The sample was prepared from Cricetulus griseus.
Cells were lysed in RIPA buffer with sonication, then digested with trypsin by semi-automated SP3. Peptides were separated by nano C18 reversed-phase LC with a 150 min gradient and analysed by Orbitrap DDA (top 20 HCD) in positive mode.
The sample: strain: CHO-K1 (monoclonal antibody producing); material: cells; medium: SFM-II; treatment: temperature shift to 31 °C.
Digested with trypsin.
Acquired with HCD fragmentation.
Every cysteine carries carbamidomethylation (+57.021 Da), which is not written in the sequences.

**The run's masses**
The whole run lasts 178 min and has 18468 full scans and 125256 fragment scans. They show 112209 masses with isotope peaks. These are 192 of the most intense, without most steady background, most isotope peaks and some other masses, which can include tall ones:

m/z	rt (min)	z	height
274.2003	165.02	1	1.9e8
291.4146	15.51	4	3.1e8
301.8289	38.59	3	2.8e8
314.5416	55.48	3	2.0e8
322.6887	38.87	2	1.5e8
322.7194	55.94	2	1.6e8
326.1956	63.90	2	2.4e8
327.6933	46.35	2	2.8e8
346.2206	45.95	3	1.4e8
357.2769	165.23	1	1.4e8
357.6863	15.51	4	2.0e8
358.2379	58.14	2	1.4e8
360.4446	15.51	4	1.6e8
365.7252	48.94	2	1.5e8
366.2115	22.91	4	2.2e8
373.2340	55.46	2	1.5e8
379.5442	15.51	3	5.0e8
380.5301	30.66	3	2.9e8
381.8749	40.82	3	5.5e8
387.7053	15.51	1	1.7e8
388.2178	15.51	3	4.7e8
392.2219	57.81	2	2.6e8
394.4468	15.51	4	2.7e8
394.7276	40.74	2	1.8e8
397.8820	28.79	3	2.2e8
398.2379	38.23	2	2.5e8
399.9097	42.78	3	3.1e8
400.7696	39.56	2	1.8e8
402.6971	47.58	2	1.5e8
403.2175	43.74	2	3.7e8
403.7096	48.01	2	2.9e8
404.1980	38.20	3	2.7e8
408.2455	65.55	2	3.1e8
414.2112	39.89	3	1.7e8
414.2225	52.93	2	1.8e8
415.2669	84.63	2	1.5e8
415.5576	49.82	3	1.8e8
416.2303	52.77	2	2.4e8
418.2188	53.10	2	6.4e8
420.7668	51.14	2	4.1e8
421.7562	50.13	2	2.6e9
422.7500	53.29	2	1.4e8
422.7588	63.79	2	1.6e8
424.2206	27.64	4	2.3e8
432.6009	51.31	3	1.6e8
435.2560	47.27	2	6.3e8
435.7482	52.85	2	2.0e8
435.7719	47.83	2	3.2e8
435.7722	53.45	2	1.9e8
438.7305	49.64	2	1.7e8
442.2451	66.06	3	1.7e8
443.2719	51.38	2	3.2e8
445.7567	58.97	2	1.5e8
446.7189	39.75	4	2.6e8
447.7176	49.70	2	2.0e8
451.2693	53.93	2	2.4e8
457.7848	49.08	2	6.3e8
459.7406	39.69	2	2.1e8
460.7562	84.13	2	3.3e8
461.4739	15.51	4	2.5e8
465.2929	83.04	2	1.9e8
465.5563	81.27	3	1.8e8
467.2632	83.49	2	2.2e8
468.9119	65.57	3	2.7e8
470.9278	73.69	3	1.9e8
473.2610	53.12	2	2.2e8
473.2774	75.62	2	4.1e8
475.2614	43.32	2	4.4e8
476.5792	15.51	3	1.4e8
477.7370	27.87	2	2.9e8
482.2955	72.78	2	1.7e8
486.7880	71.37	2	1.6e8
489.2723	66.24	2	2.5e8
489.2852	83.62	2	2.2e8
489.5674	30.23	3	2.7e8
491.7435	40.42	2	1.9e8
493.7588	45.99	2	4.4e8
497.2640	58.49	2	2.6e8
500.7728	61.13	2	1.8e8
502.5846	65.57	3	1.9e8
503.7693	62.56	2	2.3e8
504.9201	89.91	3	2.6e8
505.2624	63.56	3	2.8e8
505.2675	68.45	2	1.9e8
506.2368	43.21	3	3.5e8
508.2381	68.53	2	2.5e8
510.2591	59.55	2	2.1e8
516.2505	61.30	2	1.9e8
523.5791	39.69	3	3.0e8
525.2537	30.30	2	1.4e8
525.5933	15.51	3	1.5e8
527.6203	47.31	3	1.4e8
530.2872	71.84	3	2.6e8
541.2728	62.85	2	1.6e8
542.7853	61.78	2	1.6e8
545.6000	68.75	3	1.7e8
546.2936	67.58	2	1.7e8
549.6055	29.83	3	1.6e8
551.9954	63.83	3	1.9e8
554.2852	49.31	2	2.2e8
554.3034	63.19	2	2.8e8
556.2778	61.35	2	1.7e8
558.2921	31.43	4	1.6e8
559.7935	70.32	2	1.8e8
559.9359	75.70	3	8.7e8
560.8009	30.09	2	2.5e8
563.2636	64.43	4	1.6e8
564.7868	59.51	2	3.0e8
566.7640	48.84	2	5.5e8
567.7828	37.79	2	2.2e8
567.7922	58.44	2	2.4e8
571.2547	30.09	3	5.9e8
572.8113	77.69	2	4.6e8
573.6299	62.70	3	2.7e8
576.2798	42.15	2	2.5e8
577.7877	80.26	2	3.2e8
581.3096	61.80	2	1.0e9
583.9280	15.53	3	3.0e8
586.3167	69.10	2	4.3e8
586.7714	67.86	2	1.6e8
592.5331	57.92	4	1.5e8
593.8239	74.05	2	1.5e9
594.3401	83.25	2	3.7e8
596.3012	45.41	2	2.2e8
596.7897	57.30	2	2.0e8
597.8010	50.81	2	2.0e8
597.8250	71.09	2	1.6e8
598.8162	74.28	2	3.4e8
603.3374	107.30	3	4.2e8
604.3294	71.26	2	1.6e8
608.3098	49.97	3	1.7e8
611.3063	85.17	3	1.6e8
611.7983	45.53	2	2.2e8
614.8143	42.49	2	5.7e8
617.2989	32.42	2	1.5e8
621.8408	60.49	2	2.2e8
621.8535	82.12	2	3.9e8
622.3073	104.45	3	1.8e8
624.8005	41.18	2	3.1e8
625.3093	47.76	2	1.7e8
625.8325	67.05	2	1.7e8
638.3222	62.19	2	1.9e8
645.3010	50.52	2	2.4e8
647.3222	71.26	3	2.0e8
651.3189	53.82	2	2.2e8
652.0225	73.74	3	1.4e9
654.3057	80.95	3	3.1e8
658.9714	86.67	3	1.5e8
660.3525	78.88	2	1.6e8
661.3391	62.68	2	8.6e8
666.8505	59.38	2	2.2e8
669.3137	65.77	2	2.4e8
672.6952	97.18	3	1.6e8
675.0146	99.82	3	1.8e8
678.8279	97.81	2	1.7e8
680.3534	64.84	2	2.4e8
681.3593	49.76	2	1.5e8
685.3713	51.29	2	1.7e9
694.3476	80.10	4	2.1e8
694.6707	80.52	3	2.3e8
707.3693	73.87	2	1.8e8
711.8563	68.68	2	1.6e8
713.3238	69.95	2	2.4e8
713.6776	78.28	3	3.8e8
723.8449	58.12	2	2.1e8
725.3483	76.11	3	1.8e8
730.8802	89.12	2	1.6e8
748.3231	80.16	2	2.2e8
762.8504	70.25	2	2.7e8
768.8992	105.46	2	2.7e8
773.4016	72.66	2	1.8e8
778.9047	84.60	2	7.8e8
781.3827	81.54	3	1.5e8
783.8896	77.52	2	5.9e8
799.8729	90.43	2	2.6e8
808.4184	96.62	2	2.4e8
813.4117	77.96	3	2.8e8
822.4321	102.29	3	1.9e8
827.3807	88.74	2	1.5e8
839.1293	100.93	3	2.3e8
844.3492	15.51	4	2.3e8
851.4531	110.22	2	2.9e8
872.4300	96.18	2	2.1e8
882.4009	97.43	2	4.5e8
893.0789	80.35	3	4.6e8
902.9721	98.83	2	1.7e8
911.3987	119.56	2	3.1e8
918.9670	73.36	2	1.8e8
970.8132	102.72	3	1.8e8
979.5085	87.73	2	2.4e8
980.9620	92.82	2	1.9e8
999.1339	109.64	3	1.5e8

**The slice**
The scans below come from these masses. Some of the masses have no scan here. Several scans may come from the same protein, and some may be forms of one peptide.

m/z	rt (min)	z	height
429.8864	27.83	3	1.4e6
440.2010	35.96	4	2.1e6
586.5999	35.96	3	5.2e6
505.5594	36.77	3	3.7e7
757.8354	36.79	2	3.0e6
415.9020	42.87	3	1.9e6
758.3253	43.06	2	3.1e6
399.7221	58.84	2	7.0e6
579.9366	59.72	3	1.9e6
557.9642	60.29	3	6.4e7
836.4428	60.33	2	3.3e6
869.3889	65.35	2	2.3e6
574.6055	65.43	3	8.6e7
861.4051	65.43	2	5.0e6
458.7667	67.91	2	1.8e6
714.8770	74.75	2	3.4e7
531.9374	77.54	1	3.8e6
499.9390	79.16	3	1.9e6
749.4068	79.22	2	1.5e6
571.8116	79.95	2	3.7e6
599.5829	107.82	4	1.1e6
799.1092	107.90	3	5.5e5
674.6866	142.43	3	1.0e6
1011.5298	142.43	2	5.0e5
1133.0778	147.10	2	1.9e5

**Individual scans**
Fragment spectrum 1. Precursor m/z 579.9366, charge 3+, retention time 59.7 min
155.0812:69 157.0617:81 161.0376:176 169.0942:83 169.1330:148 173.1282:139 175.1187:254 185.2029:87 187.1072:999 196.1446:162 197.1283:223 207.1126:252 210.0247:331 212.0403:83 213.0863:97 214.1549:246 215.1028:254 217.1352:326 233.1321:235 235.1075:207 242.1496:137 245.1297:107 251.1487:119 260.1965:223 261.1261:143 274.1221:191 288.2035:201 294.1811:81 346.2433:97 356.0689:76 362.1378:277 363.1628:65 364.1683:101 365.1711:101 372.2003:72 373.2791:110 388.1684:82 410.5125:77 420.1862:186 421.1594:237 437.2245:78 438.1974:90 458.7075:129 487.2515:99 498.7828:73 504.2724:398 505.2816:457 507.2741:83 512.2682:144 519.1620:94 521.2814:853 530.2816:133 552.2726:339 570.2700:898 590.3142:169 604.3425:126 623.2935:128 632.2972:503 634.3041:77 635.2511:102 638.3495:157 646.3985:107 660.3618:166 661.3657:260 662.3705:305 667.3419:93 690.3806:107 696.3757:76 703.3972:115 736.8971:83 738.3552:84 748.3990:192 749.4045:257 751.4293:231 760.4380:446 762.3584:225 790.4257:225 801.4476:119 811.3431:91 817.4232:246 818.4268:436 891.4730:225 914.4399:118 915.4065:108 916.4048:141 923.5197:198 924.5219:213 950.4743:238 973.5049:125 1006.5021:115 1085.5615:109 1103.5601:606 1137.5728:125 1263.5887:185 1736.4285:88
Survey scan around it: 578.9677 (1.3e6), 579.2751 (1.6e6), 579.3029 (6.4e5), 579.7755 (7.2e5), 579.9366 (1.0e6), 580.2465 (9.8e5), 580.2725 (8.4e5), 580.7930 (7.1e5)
What each peak is:
| m/z | ion |
|---|---|
| 346.2433 | y3 +AKK |
| 590.3142 | y5 +ED |
| 703.3972 | y6 +L |
| 790.4257 | y7 +S |
| 891.4730 | y8 +T |
| 1006.5021 | y9 +D |
| 1103.5601 | y10 +P |
| 1263.5887 | y11 +C |
| 632.2972 | y11(2+) |
| 762.3584 | y13(2+) +M(ox)I |
| 215.1028 | b2 +DV |
| 362.1378 | b3 +M(ox) |
| 635.2511 | b5 +IC |
| 623.2935 | y11-H2O(2+) |
| 187.1072 | a2 |
| 421.1594 | internal M(ox)IC |
Likeliest peptide: DVM(ox)ICPDTSLEDAKK
Confidence: 99%
From: protein deglycase (Park7, G3IEU2)

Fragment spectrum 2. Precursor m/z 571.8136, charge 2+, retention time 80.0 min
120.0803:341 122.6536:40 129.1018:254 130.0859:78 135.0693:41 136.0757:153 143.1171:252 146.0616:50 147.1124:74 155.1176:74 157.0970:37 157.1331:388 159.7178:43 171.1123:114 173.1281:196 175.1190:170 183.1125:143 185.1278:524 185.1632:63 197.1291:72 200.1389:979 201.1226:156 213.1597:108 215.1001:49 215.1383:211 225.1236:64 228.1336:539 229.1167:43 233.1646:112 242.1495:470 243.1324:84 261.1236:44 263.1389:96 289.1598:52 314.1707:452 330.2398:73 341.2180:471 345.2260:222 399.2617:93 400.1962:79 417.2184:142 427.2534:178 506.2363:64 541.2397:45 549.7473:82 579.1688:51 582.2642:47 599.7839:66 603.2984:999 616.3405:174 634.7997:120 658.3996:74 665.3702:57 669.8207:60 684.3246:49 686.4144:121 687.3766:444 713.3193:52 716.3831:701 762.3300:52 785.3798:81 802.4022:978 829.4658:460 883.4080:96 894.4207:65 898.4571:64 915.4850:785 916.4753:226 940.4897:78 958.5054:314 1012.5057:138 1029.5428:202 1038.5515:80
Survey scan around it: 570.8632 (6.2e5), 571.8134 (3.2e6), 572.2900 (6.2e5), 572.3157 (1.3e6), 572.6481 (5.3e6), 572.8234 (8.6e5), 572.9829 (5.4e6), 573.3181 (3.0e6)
What each peak is:
| m/z | ion |
|---|---|
| 175.1190 | y1 +R |
| 289.1598 | y2 +N |
| 417.2184 | y3 +Q |
| 603.2984 | y4 +W |
| 716.3831 | y5 +I |
| 829.4658 | y6 +L |
| 958.5054 | y7 +E |
| 1029.5428 | y8 +A |
| 185.1278 | b2 +LA |
| 314.1707 | b3 +E |
| 427.2534 | b4 +L |
| 400.1962 | y3-NH3 |
| 940.4897 | y7-H2O |
| 157.1331 | a2 |
| 399.2617 | a4 |
Likeliest peptide: LAELIWQNR
Confidence: 90%
From: Signal transducer and activator of transcription (LOC100755571, G3HLW8)
Likely interfering peptide: NLIDAGVDGLR, charge 2, m/z 571.81; its peaks: b2 228.1336, b3 341.2180, y3 345.2260, y6 616.3405, y7 687.3766, y8 802.4022, y9 915.4850

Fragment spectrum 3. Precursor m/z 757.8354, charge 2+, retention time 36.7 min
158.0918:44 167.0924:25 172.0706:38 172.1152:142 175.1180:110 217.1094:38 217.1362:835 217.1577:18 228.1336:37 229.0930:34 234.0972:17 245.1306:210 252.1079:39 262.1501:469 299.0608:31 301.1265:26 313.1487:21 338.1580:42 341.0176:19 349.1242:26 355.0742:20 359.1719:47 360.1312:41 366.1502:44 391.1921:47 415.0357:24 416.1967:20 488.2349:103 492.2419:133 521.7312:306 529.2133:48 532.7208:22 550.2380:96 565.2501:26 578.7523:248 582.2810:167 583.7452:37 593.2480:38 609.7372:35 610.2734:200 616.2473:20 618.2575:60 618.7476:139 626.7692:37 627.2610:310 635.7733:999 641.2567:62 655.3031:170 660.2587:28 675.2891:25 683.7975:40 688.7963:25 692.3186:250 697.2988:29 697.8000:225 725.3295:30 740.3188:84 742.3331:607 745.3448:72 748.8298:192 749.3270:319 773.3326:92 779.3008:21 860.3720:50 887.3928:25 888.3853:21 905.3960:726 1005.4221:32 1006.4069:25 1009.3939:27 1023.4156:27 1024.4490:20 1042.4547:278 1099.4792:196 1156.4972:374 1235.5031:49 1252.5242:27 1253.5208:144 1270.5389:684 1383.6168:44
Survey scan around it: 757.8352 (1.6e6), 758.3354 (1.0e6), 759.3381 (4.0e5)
What each peak is:
| m/z | ion |
|---|---|
| 175.1180 | y1 +R |
| 262.1501 | y2 +S |
| 391.1921 | y3 +E |
| 492.2419 | y4 +T |
| 655.3031 | y5 +Y |
| 742.3331 | y6 +S |
| 905.3960 | y7 +Y |
| 1042.4547 | y8 +H |
| 521.7312 | y8(2+) |
| 1099.4792 | y9 +G |
| 550.2380 | y9(2+) |
| 1156.4972 | y10 +G |
| 578.7523 | y10(2+) |
| 1270.5389 | y11 +N |
| 635.7733 | y11(2+) |
| 1383.6168 | y12 +I |
| 692.3186 | y12(2+) |
| 245.1306 | b2 +MI |
| 359.1719 | b3 +N |
| 416.1967 | b4 +G |
| 610.2734 | b6 +GH |
| 773.3326 | b7 +Y |
| 860.3720 | b8 +S |
| 1253.5208 | b11 +YTE |
| 627.2610 | b11(2+) |
| 158.0918 | y1-NH3 |
| 887.3928 | y7-H2O |
| 1024.4490 | y8-H2O |
| 1252.5242 | y11-H2O |
| 626.7692 | y11-H2O(2+) |
| 683.7975 | y12-NH3(2+) |
| 593.2480 | b6-NH3 |
| 1005.4221 | b9-H2O |
| 1006.4069 | b9-NH3 |
| 1235.5031 | b11-H2O |
| 618.2575 | b11-H2O(2+) |
| 618.7476 | b11-NH3(2+) |
| 217.1362 | a2 |
| 582.2810 | a6 |
| 745.3448 | a7 |
| 748.8298 | parent-H2O(2+) |
| 749.3270 | parent-NH3(2+) |
| 172.0706 | internal NG |
| 228.1336 | internal IN |
| 229.0930 | internal NGG |
| 252.1079 | internal GGH |
| 301.1265 | internal HY |
| 366.1502 | internal NGGH |
Likeliest peptide: MINGGHYSYTESR
Confidence: 99%
From: protein deglycase (Park7, G3IEU2)

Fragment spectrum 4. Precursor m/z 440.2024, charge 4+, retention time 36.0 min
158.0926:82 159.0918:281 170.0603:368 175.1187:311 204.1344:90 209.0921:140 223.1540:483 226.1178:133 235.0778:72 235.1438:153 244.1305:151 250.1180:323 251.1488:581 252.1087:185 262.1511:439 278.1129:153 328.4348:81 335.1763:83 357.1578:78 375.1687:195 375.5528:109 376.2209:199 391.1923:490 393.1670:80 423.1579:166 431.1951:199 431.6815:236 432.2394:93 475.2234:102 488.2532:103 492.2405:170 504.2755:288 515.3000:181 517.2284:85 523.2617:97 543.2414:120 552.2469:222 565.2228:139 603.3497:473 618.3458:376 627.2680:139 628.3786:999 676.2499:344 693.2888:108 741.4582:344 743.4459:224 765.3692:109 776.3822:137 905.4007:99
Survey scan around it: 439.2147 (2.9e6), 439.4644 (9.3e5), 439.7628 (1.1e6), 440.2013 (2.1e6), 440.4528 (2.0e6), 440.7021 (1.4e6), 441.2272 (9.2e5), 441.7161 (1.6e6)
Against scan 3, the neutral mass is about 243.12 Da heavier. The peaks in common include scan 3's y1, y2, y3, y4 and y7. Moved by the same mass: that scan's b2 to 488.2532 (b4 here).
What each peak is:
| m/z | ion |
|---|---|
| 175.1187 | y1 +R |
| 262.1511 | y2 +S |
| 391.1923 | y3 +E |
| 492.2405 | y4 +T |
| 905.4007 | y7 +YSY |
| 244.1305 | b2 +DK |
| 375.1687 | b3 +M |
| 488.2532 | b4 +I |
| 552.2469 | b10(2+) |
| 158.0926 | y1-NH3 |
| 627.2680 | y11-NH3(2+) |
| 226.1178 | b2-H2O |
| 357.1578 | b3-H2O |
| 543.2414 | b10-H2O(2+) |
| 252.1087 | internal GGH |
Likeliest peptide: DKMINGGHYSYTESR
Confidence: 99%
From: protein deglycase (Park7, G3IEU2)

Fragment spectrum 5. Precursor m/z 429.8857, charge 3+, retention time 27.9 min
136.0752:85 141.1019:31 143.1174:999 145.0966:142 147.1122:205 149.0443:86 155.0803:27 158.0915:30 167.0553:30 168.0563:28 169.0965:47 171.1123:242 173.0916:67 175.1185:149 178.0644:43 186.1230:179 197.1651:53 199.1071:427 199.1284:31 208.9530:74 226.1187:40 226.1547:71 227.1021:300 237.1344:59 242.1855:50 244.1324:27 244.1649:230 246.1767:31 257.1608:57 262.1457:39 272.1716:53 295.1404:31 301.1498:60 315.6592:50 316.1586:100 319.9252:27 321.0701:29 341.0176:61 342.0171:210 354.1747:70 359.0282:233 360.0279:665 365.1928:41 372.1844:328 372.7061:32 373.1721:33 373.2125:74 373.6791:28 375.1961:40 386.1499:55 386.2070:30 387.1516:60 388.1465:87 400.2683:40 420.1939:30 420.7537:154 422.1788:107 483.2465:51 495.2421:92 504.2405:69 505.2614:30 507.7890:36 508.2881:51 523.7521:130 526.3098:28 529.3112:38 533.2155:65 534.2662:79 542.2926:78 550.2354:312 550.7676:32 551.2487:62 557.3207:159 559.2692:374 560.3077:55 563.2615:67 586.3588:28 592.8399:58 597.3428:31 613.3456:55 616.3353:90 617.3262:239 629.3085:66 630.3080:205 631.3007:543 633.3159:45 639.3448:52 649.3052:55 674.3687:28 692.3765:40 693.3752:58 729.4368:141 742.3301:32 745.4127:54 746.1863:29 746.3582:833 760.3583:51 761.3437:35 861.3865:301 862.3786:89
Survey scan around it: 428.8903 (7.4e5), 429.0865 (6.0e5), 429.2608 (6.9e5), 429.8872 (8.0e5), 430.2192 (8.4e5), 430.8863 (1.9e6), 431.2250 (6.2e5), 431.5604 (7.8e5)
What each peak is:
| m/z | ion |
|---|---|
| 175.1185 | y1 +R |
| 262.1457 | y2 +S |
| 422.1788 | y3 +C |
| 550.2354 | y4 +Q |
| 649.3052 | y5 +V |
| 746.3582 | y6 +P |
| 373.6791 | y6(2+) |
| 861.3865 | y7 +D |
| 495.2421 | y8(2+) +K |
| 523.7521 | y9(2+) +G |
| 559.2692 | y10(2+) +A |
| 171.1123 | b2 +GL |
| 542.2926 | b6 |
| 639.3448 | b7 +P |
| 158.0915 | y1-NH3 |
| 533.2155 | y4-NH3 |
| 631.3007 | y5-H2O |
| 550.7676 | y10-NH3(2+) |
| 143.1174 | a2 |
| 257.1608 | internal AGK |
| 301.1498 | internal GKD |
| 372.1844 | internal AGKD |
Likeliest peptide: GLAGKDPVQCSR
Confidence: 99%
From: protein deglycase (Park7, G3IEU2)

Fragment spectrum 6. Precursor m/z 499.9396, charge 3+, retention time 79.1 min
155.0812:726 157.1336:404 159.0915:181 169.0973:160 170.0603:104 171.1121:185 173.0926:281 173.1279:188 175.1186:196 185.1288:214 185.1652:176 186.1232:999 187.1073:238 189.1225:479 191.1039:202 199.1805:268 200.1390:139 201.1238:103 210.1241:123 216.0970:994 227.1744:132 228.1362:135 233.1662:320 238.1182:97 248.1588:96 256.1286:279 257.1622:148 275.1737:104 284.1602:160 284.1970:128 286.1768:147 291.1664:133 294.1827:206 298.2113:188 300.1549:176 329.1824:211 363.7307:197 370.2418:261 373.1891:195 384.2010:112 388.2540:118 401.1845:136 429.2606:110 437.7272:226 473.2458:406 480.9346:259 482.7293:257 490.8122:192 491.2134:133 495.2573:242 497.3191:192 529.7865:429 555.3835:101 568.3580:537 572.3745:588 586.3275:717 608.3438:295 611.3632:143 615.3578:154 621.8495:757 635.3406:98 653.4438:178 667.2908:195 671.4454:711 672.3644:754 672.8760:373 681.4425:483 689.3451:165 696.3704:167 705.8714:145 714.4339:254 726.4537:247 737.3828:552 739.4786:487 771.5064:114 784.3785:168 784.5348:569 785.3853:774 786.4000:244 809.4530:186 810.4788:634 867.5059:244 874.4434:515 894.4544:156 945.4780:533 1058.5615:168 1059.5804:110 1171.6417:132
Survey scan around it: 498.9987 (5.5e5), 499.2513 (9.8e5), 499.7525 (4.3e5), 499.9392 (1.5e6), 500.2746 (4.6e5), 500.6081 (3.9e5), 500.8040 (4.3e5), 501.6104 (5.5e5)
What each peak is:
| m/z | ion |
|---|---|
| 291.1664 | y3 +GSK |
| 495.2573 | y5 +GF |
| 608.3438 | y6 +I |
| 737.3828 | y7 +E |
| 874.4434 | y8 +H |
| 437.7272 | y8(2+) |
| 945.4780 | y9 +A |
| 473.2458 | y9(2+) |
| 1058.5615 | y10 +L |
| 529.7865 | y10(2+) |
| 1171.6417 | y11 +L |
| 586.3275 | y11(2+) |
| 621.8495 | y12(2+) +A |
| 672.3644 | y13(2+) +T |
| 480.9346 | y14(3+) +P |
| 155.0812 | b2 +GP |
| 256.1286 | b3 +T |
| 238.1182 | b3-H2O |
| 228.1362 | a3 |
| 286.1768 | internal TAL |
| 298.2113 | internal ALL |
| 300.1549 | internal EIG |
Likeliest peptide: GPTALLAHEIGFGSK
Confidence: 99%
From: protein deglycase (Park7, G3IEU2)

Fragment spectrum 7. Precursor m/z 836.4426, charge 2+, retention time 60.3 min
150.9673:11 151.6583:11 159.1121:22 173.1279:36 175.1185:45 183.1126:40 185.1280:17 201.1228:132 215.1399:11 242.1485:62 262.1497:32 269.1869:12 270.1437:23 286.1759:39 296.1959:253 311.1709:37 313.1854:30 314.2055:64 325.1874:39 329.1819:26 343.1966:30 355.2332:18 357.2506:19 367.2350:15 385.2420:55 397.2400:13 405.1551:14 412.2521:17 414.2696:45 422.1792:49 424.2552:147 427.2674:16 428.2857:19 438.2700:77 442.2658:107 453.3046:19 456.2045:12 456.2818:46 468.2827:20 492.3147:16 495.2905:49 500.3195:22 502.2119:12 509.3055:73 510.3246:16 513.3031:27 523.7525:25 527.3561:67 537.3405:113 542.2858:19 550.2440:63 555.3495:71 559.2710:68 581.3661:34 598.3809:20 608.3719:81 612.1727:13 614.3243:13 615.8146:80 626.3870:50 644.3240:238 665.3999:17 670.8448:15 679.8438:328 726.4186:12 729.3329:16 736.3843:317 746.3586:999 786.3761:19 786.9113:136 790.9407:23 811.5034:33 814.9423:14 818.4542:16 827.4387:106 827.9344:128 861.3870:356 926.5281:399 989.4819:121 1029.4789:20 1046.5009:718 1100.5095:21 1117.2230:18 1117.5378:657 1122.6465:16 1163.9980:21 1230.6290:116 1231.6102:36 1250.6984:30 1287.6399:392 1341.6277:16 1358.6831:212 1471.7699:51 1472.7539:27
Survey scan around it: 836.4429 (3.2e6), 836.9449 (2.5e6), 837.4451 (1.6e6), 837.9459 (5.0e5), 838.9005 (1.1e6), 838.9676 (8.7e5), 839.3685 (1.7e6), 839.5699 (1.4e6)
Compared with scan 5, the neutral mass is about 384.24 Da heavier. The peaks in common include scan 5's y1, y2, y3, y4, y6, y7, y9(2+) and y10(2+). Moved by the same mass: that scan's b2 to 555.3495 (b6 here), b6 to 926.5281 (b10 here).
What each peak is:
| m/z | ion |
|---|---|
| 175.1185 | y1 +R |
| 262.1497 | y2 +S |
| 422.1792 | y3 +C |
| 550.2440 | y4 +Q |
| 746.3586 | y6 +PV |
| 861.3870 | y7 +D |
| 989.4819 | y8 +K |
| 1046.5009 | y9 +G |
| 523.7525 | y9(2+) |
| 1117.5378 | y10 +A |
| 559.2710 | y10(2+) |
| 1230.6290 | y11 +L |
| 615.8146 | y11(2+) |
| 1287.6399 | y12 +G |
| 644.3240 | y12(2+) |
| 1358.6831 | y13 +A |
| 679.8438 | y13(2+) |
| 1471.7699 | y14 +I |
| 736.3843 | y14(2+) |
| 786.9113 | y15(2+) +T |
| 201.1228 | b2 +VT |
| 314.2055 | b3 +I |
| 385.2420 | b4 +A |
| 442.2658 | b5 +G |
| 555.3495 | b6 +L |
| 626.3870 | b7 +A |
| 811.5034 | b9 +GK |
| 926.5281 | b10 +D |
| 1122.6465 | b12 +PV |
| 1250.6984 | b13 +Q |
| 405.1551 | y3-NH3 |
| 729.3329 | y6-NH3 |
| 1029.4789 | y9-NH3 |
| 1100.5095 | y10-NH3 |
| 670.8448 | y13-H2O(2+) |
| 183.1126 | b2-H2O |
| 296.1959 | b3-H2O |
| 367.2350 | b4-H2O |
| 424.2552 | b5-H2O |
| 537.3405 | b6-H2O |
| 608.3719 | b7-H2O |
| 665.3999 | b8-H2O |
| 173.1279 | a2 |
| 357.2506 | a4 |
| 414.2696 | a5 |
| 527.3561 | a6 |
| 827.4387 | parent-H2O(2+) |
| 827.9344 | parent-NH3(2+) |
| 185.1280 | internal IA |
| 215.1399 | internal TI |
| 242.1485 | internal IAG |
| 286.1759 | internal TIA |
| 313.1854 | internal AGLA |
| 325.1874 | internal PVQ |
| 343.1966 | internal TIAG |
| 355.2332 | internal IAGL |
Likeliest peptide: VTIAGLAGKDPVQCSR
Confidence: 99%
From: protein deglycase (Park7, G3IEU2)

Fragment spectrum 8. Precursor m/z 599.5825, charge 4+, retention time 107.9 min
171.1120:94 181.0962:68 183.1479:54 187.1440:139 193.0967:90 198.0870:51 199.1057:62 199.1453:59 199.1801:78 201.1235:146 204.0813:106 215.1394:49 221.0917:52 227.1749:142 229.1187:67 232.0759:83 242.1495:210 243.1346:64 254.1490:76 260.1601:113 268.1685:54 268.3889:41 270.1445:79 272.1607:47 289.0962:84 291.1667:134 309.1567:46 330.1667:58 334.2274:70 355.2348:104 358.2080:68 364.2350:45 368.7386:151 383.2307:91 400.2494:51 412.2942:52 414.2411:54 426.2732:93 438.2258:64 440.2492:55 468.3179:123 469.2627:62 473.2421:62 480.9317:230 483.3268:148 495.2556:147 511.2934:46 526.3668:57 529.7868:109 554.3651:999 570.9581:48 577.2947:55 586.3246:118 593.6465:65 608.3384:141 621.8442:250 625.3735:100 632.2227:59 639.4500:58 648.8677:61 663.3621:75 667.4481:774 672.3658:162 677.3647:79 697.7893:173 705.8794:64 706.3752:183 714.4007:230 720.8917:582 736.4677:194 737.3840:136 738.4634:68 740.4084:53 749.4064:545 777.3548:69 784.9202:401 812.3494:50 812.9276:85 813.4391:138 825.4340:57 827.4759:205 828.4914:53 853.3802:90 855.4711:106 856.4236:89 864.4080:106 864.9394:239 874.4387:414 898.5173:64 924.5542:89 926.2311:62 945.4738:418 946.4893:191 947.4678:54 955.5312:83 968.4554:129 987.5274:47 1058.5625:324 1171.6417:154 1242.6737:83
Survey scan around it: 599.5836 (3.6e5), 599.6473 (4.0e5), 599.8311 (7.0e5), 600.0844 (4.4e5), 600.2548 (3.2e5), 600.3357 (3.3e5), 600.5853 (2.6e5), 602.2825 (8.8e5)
Relative to scan 6, the neutral mass is about 897.50 Da heavier. Recurring here: scan 6's y9(2+), y10, y10(2+), y11, y11(2+), y12(2+), y13(2+) and y14(3+).
What each peak is:
| m/z | ion |
|---|---|
| 291.1667 | y3 +GSK |
| 495.2556 | y5 +GF |
| 608.3384 | y6 +I |
| 737.3840 | y7 +E |
| 874.4387 | y8 +H |
| 945.4738 | y9 +A |
| 473.2421 | y9(2+) |
| 1058.5625 | y10 +L |
| 529.7868 | y10(2+) |
| 1171.6417 | y11 +L |
| 586.3246 | y11(2+) |
| 1242.6737 | y12 +A |
| 621.8442 | y12(2+) |
| 672.3658 | y13(2+) +T |
| 720.8917 | y14(2+) +P |
| 480.9317 | y14(3+) |
| 749.4064 | y15(2+) +G |
| 784.9202 | y16(2+) +A |
| 864.9394 | y17(2+) +C |
| 412.2942 | b4 |
| 483.3268 | b5 +A |
| 554.3651 | b6 +A |
| 667.4481 | b7 +I |
| 334.2274 | b7(2+) |
| 827.4759 | b8 +C |
| 414.2411 | b8(2+) |
| 898.5173 | b9 +A |
| 955.5312 | b10 +G |
| 856.4236 | y8-H2O |
| 663.3621 | y13-H2O(2+) |
| 740.4084 | y15-H2O(2+) |
| 469.2627 | b10-H2O(2+) |
| 526.3668 | a6 |
| 639.4500 | a7 |
| 171.1120 | internal GL |
| 181.0962 | internal PT-H2O |
| 199.1057 | internal PT |
| 199.1801 | internal LI-CO |
| 204.0813 | internal CA-CO |
| 215.1394 | internal EI-CO |
| 227.1749 | internal LI |
| 232.0759 | internal CA |
| 243.1346 | internal EI |
| 270.1445 | internal PTA |
| 289.0962 | internal CAG |
| 355.2348 | internal GLIA |
| 383.2307 | internal PTAL |
Likeliest peptide: KGLIAAICAGPTALLAHEIGFGSK
Confidence: 99%
From: protein deglycase (Park7, G3IEU2)

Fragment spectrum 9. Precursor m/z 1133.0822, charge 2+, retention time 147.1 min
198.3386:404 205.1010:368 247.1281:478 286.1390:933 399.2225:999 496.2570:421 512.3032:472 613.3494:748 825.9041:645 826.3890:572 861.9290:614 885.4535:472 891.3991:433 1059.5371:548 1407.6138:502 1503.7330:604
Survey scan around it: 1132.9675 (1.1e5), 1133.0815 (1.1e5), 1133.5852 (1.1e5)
What each peak is:
| m/z | ion |
|---|---|
| 247.1281 | y2 +VE |
| 286.1390 | b3 +DGL |
| 399.2225 | b4 +I |
| 512.3032 | b5 +L |
| 613.3494 | b6 +T |
| 885.4535 | b9 +SQG |
| 1503.7330 | b15 |
Likeliest peptide: DGLILTSQGPGTSFEFALAIVE
Confidence: 90%
From: protein deglycase (Park7, G3IEU2)

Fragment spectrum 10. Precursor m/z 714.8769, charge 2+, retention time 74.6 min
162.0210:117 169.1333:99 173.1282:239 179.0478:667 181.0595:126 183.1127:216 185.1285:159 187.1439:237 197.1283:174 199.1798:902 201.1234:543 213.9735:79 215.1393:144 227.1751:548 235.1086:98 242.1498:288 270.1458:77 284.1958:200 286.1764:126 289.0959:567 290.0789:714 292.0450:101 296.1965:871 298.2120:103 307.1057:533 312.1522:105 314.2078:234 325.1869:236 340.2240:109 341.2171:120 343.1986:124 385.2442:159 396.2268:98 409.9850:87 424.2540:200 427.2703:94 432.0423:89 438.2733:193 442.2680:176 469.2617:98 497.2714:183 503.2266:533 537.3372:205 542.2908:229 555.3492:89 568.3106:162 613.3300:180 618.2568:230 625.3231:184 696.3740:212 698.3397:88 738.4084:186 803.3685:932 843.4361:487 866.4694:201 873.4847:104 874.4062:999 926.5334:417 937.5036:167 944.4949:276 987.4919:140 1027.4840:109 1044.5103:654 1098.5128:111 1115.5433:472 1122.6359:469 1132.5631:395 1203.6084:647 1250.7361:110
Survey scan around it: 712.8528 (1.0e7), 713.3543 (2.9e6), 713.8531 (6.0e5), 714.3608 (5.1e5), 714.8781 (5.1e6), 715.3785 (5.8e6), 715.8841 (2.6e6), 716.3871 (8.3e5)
Against scan 7, this peptide measures about 243.13 Da lighter. The peaks in common include scan 7's b2, b3, b4, b5, b6, b10 and b12. Shifted by that mass: scan 7's y3 to 179.0478 (y1 here), y4 to 307.1057 (y2 here), y6 to 503.2266 (y4 here), y7 to 618.2568 (y5 here), y9 to 803.3685 (y7 here).
What each peak is:
| m/z | ion |
|---|---|
| 179.0478 | y1 +C |
| 307.1057 | y2 +Q |
| 503.2266 | y4 +PV |
| 618.2568 | y5 +D |
| 803.3685 | y7 +GK |
| 874.4062 | y8 +A |
| 987.4919 | y9 +L |
| 1044.5103 | y10 +G |
| 1115.5433 | y11 +A |
| 201.1234 | b2 +VT |
| 314.2078 | b3 +I |
| 385.2442 | b4 +A |
| 442.2680 | b5 +G |
| 555.3492 | b6 +L |
| 926.5334 | b10 |
| 1122.6359 | b12 +PV |
| 289.0959 | y2-H2O |
| 290.0789 | y2-NH3 |
| 1027.4840 | y10-NH3 |
| 1098.5128 | y11-NH3 |
| 183.1127 | b2-H2O |
| 296.1965 | b3-H2O |
| 424.2540 | b5-H2O |
| 537.3372 | b6-H2O |
| 173.1282 | a2 |
| 169.1333 | internal PV-CO |
| 185.1285 | internal IA |
| 187.1439 | internal TI-CO |
| 197.1283 | internal PV |
| 215.1393 | internal TI |
| 242.1498 | internal IAG |
| 286.1764 | internal TIA |
| 312.1522 | internal DPV |
| 325.1869 | internal PVQ |
| 343.1986 | internal TIAG |
Likeliest peptide: VTIAGLAGKDPVQC
Confidence: 99%
From: protein deglycase (Park7, G3IEU2)

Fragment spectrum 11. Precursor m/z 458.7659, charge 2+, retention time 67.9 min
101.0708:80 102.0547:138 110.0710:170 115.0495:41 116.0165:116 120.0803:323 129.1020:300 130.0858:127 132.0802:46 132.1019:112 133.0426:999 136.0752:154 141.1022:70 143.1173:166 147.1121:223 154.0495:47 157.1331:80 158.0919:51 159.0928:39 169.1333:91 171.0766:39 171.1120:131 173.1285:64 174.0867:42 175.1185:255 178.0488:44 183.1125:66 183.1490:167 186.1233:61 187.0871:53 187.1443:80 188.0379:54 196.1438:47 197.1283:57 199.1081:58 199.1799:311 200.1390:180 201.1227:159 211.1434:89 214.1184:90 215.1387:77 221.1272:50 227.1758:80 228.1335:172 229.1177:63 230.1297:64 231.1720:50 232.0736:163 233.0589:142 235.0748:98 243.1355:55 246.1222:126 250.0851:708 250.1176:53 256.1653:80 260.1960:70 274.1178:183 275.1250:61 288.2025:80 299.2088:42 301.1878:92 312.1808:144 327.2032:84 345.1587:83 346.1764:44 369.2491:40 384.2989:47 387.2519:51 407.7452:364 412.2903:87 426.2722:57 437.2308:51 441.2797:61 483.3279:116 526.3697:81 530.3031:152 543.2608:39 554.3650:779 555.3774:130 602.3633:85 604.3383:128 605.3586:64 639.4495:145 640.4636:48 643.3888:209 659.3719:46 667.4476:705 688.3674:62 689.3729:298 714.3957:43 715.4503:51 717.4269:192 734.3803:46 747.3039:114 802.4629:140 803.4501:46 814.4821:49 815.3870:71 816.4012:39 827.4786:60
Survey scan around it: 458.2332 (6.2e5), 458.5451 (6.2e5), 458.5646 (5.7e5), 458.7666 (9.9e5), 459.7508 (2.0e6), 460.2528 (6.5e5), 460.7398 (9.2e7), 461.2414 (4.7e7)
Against scan 8, the neutral mass is about 1478.78 Da lighter. The peaks in common include that scan's b4, b5, b6, b7 and b8.
What each peak is:
| m/z | ion |
|---|---|
| 250.0851 | y2 +CA |
| 186.1233 | b2 +KG |
| 299.2088 | b3 +L |
| 412.2903 | b4 +I |
| 483.3279 | b5 +A |
| 554.3650 | b6 +A |
| 667.4476 | b7 +I |
| 827.4786 | b8 +C |
| 232.0736 | y2-H2O |
| 345.1587 | y3-H2O |
| 384.2989 | a4 |
| 526.3697 | a6 |
| 639.4495 | a7 |
| 133.0426 | imm C(cam) |
Likeliest peptide: KGLIAAICA
Confidence: 99%
From: protein deglycase (Park7, G3IEU2)

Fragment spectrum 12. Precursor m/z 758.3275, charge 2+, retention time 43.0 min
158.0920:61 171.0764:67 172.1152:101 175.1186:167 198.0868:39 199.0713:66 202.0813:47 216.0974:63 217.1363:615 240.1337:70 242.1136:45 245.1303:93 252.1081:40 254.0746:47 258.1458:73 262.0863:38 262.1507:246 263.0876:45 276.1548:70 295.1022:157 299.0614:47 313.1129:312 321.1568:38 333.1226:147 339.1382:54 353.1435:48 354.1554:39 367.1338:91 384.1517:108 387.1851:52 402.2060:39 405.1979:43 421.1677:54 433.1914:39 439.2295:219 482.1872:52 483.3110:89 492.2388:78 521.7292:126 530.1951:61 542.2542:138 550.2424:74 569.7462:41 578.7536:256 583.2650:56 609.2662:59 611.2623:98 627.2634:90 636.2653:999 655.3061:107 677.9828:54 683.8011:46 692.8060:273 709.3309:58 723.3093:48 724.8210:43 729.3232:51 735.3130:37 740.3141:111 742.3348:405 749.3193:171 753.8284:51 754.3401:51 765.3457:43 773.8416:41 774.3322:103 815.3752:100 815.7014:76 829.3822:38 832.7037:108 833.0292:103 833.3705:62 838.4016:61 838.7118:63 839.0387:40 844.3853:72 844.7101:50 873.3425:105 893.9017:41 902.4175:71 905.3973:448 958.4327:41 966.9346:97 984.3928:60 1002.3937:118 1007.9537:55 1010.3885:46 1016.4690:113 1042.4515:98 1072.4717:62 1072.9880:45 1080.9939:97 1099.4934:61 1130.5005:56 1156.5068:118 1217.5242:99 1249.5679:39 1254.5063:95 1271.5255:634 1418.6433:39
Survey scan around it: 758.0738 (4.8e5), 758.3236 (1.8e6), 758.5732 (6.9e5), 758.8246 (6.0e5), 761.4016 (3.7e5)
Compared with scan 3, the neutral mass is about 0.98 Da heavier. Recurring here: that scan's y6, y7, y8, y8(2+), y9, y9(2+), y10 and y10(2+). Moved by the same mass, divided by the ion's charge: scan 3's b6 to 611.2623, b7 to 774.3322, b11 to 1254.5063, y11 to 1271.5255, y11(2+) to 636.2653.
What each peak is:
| m/z | ion |
|---|---|
| 175.1186 | y1 +R |
| 262.1507 | y2 +S |
| 492.2388 | y4 +TE |
| 655.3061 | y5 +Y |
| 742.3348 | y6 +S |
| 905.3973 | y7 +Y |
| 1042.4515 | y8 +H |
| 521.7292 | y8(2+) |
| 1099.4934 | y9 +G |
| 550.2424 | y9(2+) |
| 1156.5068 | y10 +G |
| 578.7536 | y10(2+) |
| 1271.5255 | y11 +N(deam) |
| 636.2653 | y11(2+) |
| 692.8060 | y12(2+) +I |
| 245.1303 | b2 +MI |
| 611.2623 | b6 |
| 774.3322 | b7 +Y |
| 1254.5063 | b11 |
| 158.0920 | y1-NH3 |
| 569.7462 | y10-H2O(2+) |
| 627.2634 | y11-H2O(2+) |
| 683.8011 | y12-H2O(2+) |
| 217.1363 | a2 |
| 583.2650 | a6 |
| 749.3193 | parent-H2O(2+) |
| 252.1081 | internal GGH |
| 367.1338 | internal N(deam)GGH |
Likeliest peptide: MIN(deam)GGHYSYTESR
Confidence: 99%
From: protein deglycase (Park7, G3IEU2)

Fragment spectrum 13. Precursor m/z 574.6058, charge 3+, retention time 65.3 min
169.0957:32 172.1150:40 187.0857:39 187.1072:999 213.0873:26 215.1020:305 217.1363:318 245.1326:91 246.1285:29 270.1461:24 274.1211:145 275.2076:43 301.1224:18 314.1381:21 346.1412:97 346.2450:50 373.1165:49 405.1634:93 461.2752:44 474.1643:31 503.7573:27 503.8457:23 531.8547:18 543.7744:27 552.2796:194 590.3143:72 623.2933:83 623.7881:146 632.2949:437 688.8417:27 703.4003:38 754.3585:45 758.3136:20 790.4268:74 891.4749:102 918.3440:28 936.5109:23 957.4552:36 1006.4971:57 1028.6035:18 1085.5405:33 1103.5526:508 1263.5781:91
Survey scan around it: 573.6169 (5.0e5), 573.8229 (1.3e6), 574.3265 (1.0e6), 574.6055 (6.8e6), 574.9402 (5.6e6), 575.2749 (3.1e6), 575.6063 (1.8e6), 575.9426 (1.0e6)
Against scan 1, the neutral mass is about 15.99 Da lighter. Recurring here: scan 1's y5, y6, y7, y8, y9, y10, y11 and y11(2+). Shifted by that mass, divided by the ion's charge: scan 1's b3 to 346.1412, y13(2+) to 754.3585.
What each peak is:
| m/z | ion |
|---|---|
| 275.2076 | y2 +KK |
| 346.2450 | y3 +A |
| 461.2752 | y4 +D |
| 590.3143 | y5 +E |
| 703.4003 | y6 +L |
| 790.4268 | y7 +S |
| 891.4749 | y8 +T |
| 1006.4971 | y9 +D |
| 503.7573 | y9(2+) |
| 1103.5526 | y10 +P |
| 552.2796 | y10(2+) |
| 1263.5781 | y11 +C |
| 632.2949 | y11(2+) |
| 688.8417 | y12(2+) +I |
| 754.3585 | y13(2+) +M |
| 215.1020 | b2 +DV |
| 346.1412 | b3 +M |
| 1085.5405 | y10-H2O |
| 543.7744 | y10-NH3(2+) |
| 623.2933 | y11-H2O(2+) |
| 623.7881 | y11-NH3(2+) |
| 187.1072 | a2 |
| 213.0873 | internal PD |
| 217.1363 | internal MI-CO |
| 245.1326 | internal MI |
| 246.1285 | internal IC-CO |
| 274.1211 | internal IC |
| 373.1165 | internal CPD |
| 405.1634 | internal MIC |
| 474.1643 | internal CPDT |
Likeliest peptide: DVMICPDTSLEDAKK
Confidence: 99%
From: protein deglycase (Park7, G3IEU2)

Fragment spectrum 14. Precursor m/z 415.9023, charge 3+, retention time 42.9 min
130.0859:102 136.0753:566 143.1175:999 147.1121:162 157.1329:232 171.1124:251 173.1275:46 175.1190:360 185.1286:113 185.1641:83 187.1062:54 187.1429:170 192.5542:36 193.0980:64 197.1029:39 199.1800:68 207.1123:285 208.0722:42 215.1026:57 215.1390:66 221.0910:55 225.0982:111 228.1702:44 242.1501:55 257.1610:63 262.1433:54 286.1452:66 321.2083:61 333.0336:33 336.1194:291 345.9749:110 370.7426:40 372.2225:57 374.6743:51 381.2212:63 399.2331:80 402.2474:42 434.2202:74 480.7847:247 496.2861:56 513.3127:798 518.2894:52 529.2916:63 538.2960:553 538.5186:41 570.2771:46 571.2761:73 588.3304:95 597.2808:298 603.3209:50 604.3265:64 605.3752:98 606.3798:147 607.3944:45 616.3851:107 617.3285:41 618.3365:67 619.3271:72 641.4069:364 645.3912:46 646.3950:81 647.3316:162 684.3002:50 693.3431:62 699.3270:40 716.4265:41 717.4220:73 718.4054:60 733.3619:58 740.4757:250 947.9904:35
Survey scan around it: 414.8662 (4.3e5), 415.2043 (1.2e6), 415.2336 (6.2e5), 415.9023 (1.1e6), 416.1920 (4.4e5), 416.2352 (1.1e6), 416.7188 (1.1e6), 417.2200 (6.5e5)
What each peak is:
| m/z | ion |
|---|---|
| 175.1190 | y1 +R |
| 513.3127 | y4 +PQI |
| 257.1610 | y4(2+) |
| 641.4069 | y5 +K |
| 321.2083 | y5(2+) |
| 740.4757 | y6 +V |
| 370.7426 | y6(2+) |
| 480.7847 | y8(2+) +GY |
| 538.2960 | y9(2+) +D |
| 171.1124 | b2 +AV |
| 399.2331 | y3-NH3 |
| 496.2861 | y4-NH3 |
| 529.2916 | y9-H2O(2+) |
| 143.1175 | a2 |
| 187.1062 | internal VD-CO |
| 193.0980 | internal GY-CO |
| 215.1026 | internal VD |
| 221.0910 | internal GY |
| 228.1702 | internal VK |
| 242.1501 | internal QI |
| 336.1194 | internal DGY |
| 136.0753 | imm Y |
Likeliest peptide: AVDGYVKPQIR
Confidence: 99%
From: Signal transducer and activator of transcription (LOC100755571, G3HLW8)

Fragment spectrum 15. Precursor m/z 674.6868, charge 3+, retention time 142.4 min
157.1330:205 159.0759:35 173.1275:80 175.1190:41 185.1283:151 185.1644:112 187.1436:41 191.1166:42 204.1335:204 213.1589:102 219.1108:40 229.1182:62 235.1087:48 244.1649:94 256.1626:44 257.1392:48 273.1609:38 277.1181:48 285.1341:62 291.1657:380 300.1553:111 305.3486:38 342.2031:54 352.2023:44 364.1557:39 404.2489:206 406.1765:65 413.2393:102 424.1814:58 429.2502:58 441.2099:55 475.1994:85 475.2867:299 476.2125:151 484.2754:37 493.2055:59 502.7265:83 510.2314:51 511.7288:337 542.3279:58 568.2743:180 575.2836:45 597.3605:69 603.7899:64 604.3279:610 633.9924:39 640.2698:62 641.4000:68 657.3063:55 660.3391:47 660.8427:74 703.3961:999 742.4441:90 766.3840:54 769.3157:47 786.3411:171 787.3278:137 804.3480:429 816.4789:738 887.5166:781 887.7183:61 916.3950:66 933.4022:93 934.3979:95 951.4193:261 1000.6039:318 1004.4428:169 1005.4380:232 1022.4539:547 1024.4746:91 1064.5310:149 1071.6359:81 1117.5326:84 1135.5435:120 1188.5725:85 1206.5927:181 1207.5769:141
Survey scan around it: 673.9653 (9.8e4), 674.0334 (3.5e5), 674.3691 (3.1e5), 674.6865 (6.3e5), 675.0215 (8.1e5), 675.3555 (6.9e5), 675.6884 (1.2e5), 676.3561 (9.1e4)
What each peak is:
| m/z | ion |
|---|---|
| 204.1335 | y2 +GK |
| 291.1657 | y3 +S |
| 404.2489 | y4 +L |
| 475.2867 | y5 +A |
| 604.3279 | y6 +E |
| 703.3961 | y7 +V |
| 352.2023 | y7(2+) |
| 816.4789 | y8 +I |
| 887.5166 | y9 +A |
| 1000.6039 | y10 +L |
| 1071.6359 | y11 +A |
| 441.2099 | b5 |
| 804.3480 | b8 +SFE |
| 951.4193 | b9 +F |
| 1022.4539 | b10 +A |
| 1135.5435 | b11 +L |
| 424.1814 | b5-NH3 |
| 510.2314 | b6-H2O |
| 786.3411 | b8-H2O |
| 787.3278 | b8-NH3 |
| 933.4022 | b9-H2O |
| 934.3979 | b9-NH3 |
| 1004.4428 | b10-H2O |
| 1005.4380 | b10-NH3 |
| 1117.5326 | b11-H2O |
| 1188.5725 | b12-H2O |
| 157.1330 | internal AL-CO |
| 159.0759 | internal GT |
| 185.1283 | internal AL |
| 185.1644 | internal IV-CO |
| 191.1166 | internal FA-CO |
| 213.1589 | internal IV |
| 219.1108 | internal FA |
| 229.1182 | internal VE |
| 235.1087 | internal SF |
| 256.1626 | internal ALA |
| 277.1181 | internal FE |
| 300.1553 | internal VEA |
| 342.2031 | internal IVE |
| 413.2393 | internal AIVE |
Likeliest peptide: QGPGTSFEFALAIVEALSGK
Confidence: 99%
From: protein deglycase (Park7, G3IEU2)

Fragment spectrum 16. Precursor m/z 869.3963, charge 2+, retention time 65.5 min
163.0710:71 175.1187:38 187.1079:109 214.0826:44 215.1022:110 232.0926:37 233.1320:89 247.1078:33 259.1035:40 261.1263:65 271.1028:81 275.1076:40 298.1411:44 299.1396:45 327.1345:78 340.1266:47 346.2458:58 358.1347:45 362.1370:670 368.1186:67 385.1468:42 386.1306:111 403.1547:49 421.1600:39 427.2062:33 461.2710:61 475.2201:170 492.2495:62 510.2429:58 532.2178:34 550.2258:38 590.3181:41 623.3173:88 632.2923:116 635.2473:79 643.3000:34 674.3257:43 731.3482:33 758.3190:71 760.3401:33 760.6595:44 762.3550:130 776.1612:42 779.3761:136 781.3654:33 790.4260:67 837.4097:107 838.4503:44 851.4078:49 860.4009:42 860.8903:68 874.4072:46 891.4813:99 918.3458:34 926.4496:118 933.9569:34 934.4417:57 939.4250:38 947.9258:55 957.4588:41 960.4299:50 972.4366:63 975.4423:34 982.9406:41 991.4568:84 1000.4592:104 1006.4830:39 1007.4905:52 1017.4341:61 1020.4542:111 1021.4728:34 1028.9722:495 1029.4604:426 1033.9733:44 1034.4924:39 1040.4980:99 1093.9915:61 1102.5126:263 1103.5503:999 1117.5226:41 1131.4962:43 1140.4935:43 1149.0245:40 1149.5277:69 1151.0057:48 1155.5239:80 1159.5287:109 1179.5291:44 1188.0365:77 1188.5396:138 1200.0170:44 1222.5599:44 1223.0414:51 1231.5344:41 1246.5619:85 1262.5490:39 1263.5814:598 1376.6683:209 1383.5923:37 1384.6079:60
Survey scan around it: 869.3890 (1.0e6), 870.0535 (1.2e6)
The same neutral mass as scan 1, at another charge, but 6 min later. The peaks in common include that scan's y3, y5, y7, y8, y10, y11, y11(2+) and y13(2+).
What each peak is:
| m/z | ion |
|---|---|
| 346.2458 | y3 +AKK |
| 461.2710 | y4 +D |
| 590.3181 | y5 +E |
| 790.4260 | y7 +SL |
| 891.4813 | y8 +T |
| 1103.5503 | y10 +PD |
| 1263.5814 | y11 +C |
| 632.2923 | y11(2+) |
| 1376.6683 | y12 +I |
| 762.3550 | y13(2+) +M(ox) |
| 215.1022 | b2 +DV |
| 362.1370 | b3 +M(ox) |
| 475.2201 | b4 +I |
| 635.2473 | b5 +C |
| 1246.5619 | y11-NH3 |
| 298.1411 | b3-CH4SO |
| 187.1079 | a2 |
| 860.4009 | parent-H2O(2+) |
| 860.8903 | parent-NH3(2+) |
Likeliest peptide: DVM(ox)ICPDTSLEDAKK
Confidence: 90%
From: protein deglycase (Park7, G3IEU2)

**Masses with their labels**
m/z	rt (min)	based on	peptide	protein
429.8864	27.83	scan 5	GLAGKDPVQCSR	Park7
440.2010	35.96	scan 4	DKMINGGHYSYTESR	Park7
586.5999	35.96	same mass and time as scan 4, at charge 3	DKMINGGHYSYTESR	Park7
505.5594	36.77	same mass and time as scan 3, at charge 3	MINGGHYSYTESR	Park7
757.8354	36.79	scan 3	MINGGHYSYTESR	Park7
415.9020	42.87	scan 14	AVDGYVKPQIR	Signal transducer and activator of transcription (G3HLW8)
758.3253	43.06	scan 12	MIN(deam)GGHYSYTESR	Park7
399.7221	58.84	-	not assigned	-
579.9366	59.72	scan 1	DVM(ox)ICPDTSLEDAKK	Park7
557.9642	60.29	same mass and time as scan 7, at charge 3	VTIAGLAGKDPVQCSR	Park7
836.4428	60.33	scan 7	VTIAGLAGKDPVQCSR	Park7
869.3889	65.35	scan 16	DVM(ox)ICPDTSLEDAKK	Park7
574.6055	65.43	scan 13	DVMICPDTSLEDAKK	Park7
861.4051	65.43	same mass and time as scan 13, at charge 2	DVMICPDTSLEDAKK	Park7
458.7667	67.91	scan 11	KGLIAAICA	Park7
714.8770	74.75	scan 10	VTIAGLAGKDPVQC	Park7
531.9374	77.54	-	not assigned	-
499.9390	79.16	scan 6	GPTALLAHEIGFGSK	Park7
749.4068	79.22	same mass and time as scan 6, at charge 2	GPTALLAHEIGFGSK	Park7
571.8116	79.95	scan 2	LAELIWQNR	Signal transducer and activator of transcription (G3HLW8)
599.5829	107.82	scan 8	KGLIAAICAGPTALLAHEIGFGSK	Park7
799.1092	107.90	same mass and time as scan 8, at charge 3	KGLIAAICAGPTALLAHEIGFGSK	Park7
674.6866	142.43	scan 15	QGPGTSFEFALAIVEALSGK	Park7
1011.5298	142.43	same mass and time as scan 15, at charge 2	QGPGTSFEFALAIVEALSGK	Park7
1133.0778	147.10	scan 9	DGLILTSQGPGTSFEFALAIVE	Park7

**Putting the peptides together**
- Scans 1, 3, 4, 5, 6, 7, 8, 9, 10, 11, 12, 13, 15 and 16: 11 peptides of protein deglycase (Park7, G3IEU2). These scans cover residues 33-63, 99-122, 131-145 and 149-175 of its 189 residues.
- Scans 2 and 14: 2 peptides of Signal transducer and activator of transcription (LOC100755571, G3HLW8). These scans cover residues 282-290 and 690-700 of its 793 residues.